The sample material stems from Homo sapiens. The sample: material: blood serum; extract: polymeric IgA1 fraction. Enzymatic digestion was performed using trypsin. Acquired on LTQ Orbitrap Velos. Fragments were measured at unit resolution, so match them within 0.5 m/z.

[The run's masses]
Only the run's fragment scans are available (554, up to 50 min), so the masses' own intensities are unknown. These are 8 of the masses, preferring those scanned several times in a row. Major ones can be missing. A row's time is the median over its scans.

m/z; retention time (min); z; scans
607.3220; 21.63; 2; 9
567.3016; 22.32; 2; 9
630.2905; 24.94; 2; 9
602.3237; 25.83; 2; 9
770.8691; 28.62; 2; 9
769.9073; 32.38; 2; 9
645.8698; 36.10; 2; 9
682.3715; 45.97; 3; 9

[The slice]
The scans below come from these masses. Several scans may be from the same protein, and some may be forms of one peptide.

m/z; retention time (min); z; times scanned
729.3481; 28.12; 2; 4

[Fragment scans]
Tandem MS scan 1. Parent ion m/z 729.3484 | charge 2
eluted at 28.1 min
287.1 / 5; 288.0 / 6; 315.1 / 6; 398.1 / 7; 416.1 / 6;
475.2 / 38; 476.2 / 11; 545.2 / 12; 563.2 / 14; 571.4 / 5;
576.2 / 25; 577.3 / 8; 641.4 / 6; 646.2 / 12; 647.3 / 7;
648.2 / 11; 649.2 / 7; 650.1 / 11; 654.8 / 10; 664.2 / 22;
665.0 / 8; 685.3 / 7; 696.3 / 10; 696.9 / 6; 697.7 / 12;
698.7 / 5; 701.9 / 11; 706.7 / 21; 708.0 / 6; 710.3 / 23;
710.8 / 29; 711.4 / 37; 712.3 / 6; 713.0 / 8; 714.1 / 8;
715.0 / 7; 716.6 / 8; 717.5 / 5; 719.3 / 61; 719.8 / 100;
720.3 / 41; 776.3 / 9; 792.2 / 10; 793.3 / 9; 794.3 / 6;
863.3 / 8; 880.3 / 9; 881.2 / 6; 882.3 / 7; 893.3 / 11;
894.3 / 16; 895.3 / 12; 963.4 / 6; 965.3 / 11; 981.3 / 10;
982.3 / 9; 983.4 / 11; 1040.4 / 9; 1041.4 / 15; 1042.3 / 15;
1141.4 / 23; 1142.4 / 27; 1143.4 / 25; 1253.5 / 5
Fragment annotation: b5-H2O = 398.1 | b5 = 416.1 | y4 = 475.2 | y4 isotope = 476.2 | b6 = 545.2 | y5 = 576.2 | y5 isotope = 577.3 | b8 = 719.3 | b9 = 882.3 | b10-H2O = 965.3 | b10 = 983.4
Interpretation: SLGASESSYTSVNR
Match probability: 0.90
Source protein: Uroplakin-3a (UPK3A, O75631)

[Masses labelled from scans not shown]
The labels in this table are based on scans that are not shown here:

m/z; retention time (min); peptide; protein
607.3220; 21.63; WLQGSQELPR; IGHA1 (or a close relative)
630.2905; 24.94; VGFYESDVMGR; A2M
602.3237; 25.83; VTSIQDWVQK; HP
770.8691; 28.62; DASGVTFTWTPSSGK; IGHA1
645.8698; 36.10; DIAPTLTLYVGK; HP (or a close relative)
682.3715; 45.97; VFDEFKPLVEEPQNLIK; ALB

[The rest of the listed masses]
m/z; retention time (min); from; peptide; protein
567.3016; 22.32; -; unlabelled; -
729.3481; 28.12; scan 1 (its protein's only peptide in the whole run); SLGASESSYTSVNR; UPK3A (rests on one peptide)
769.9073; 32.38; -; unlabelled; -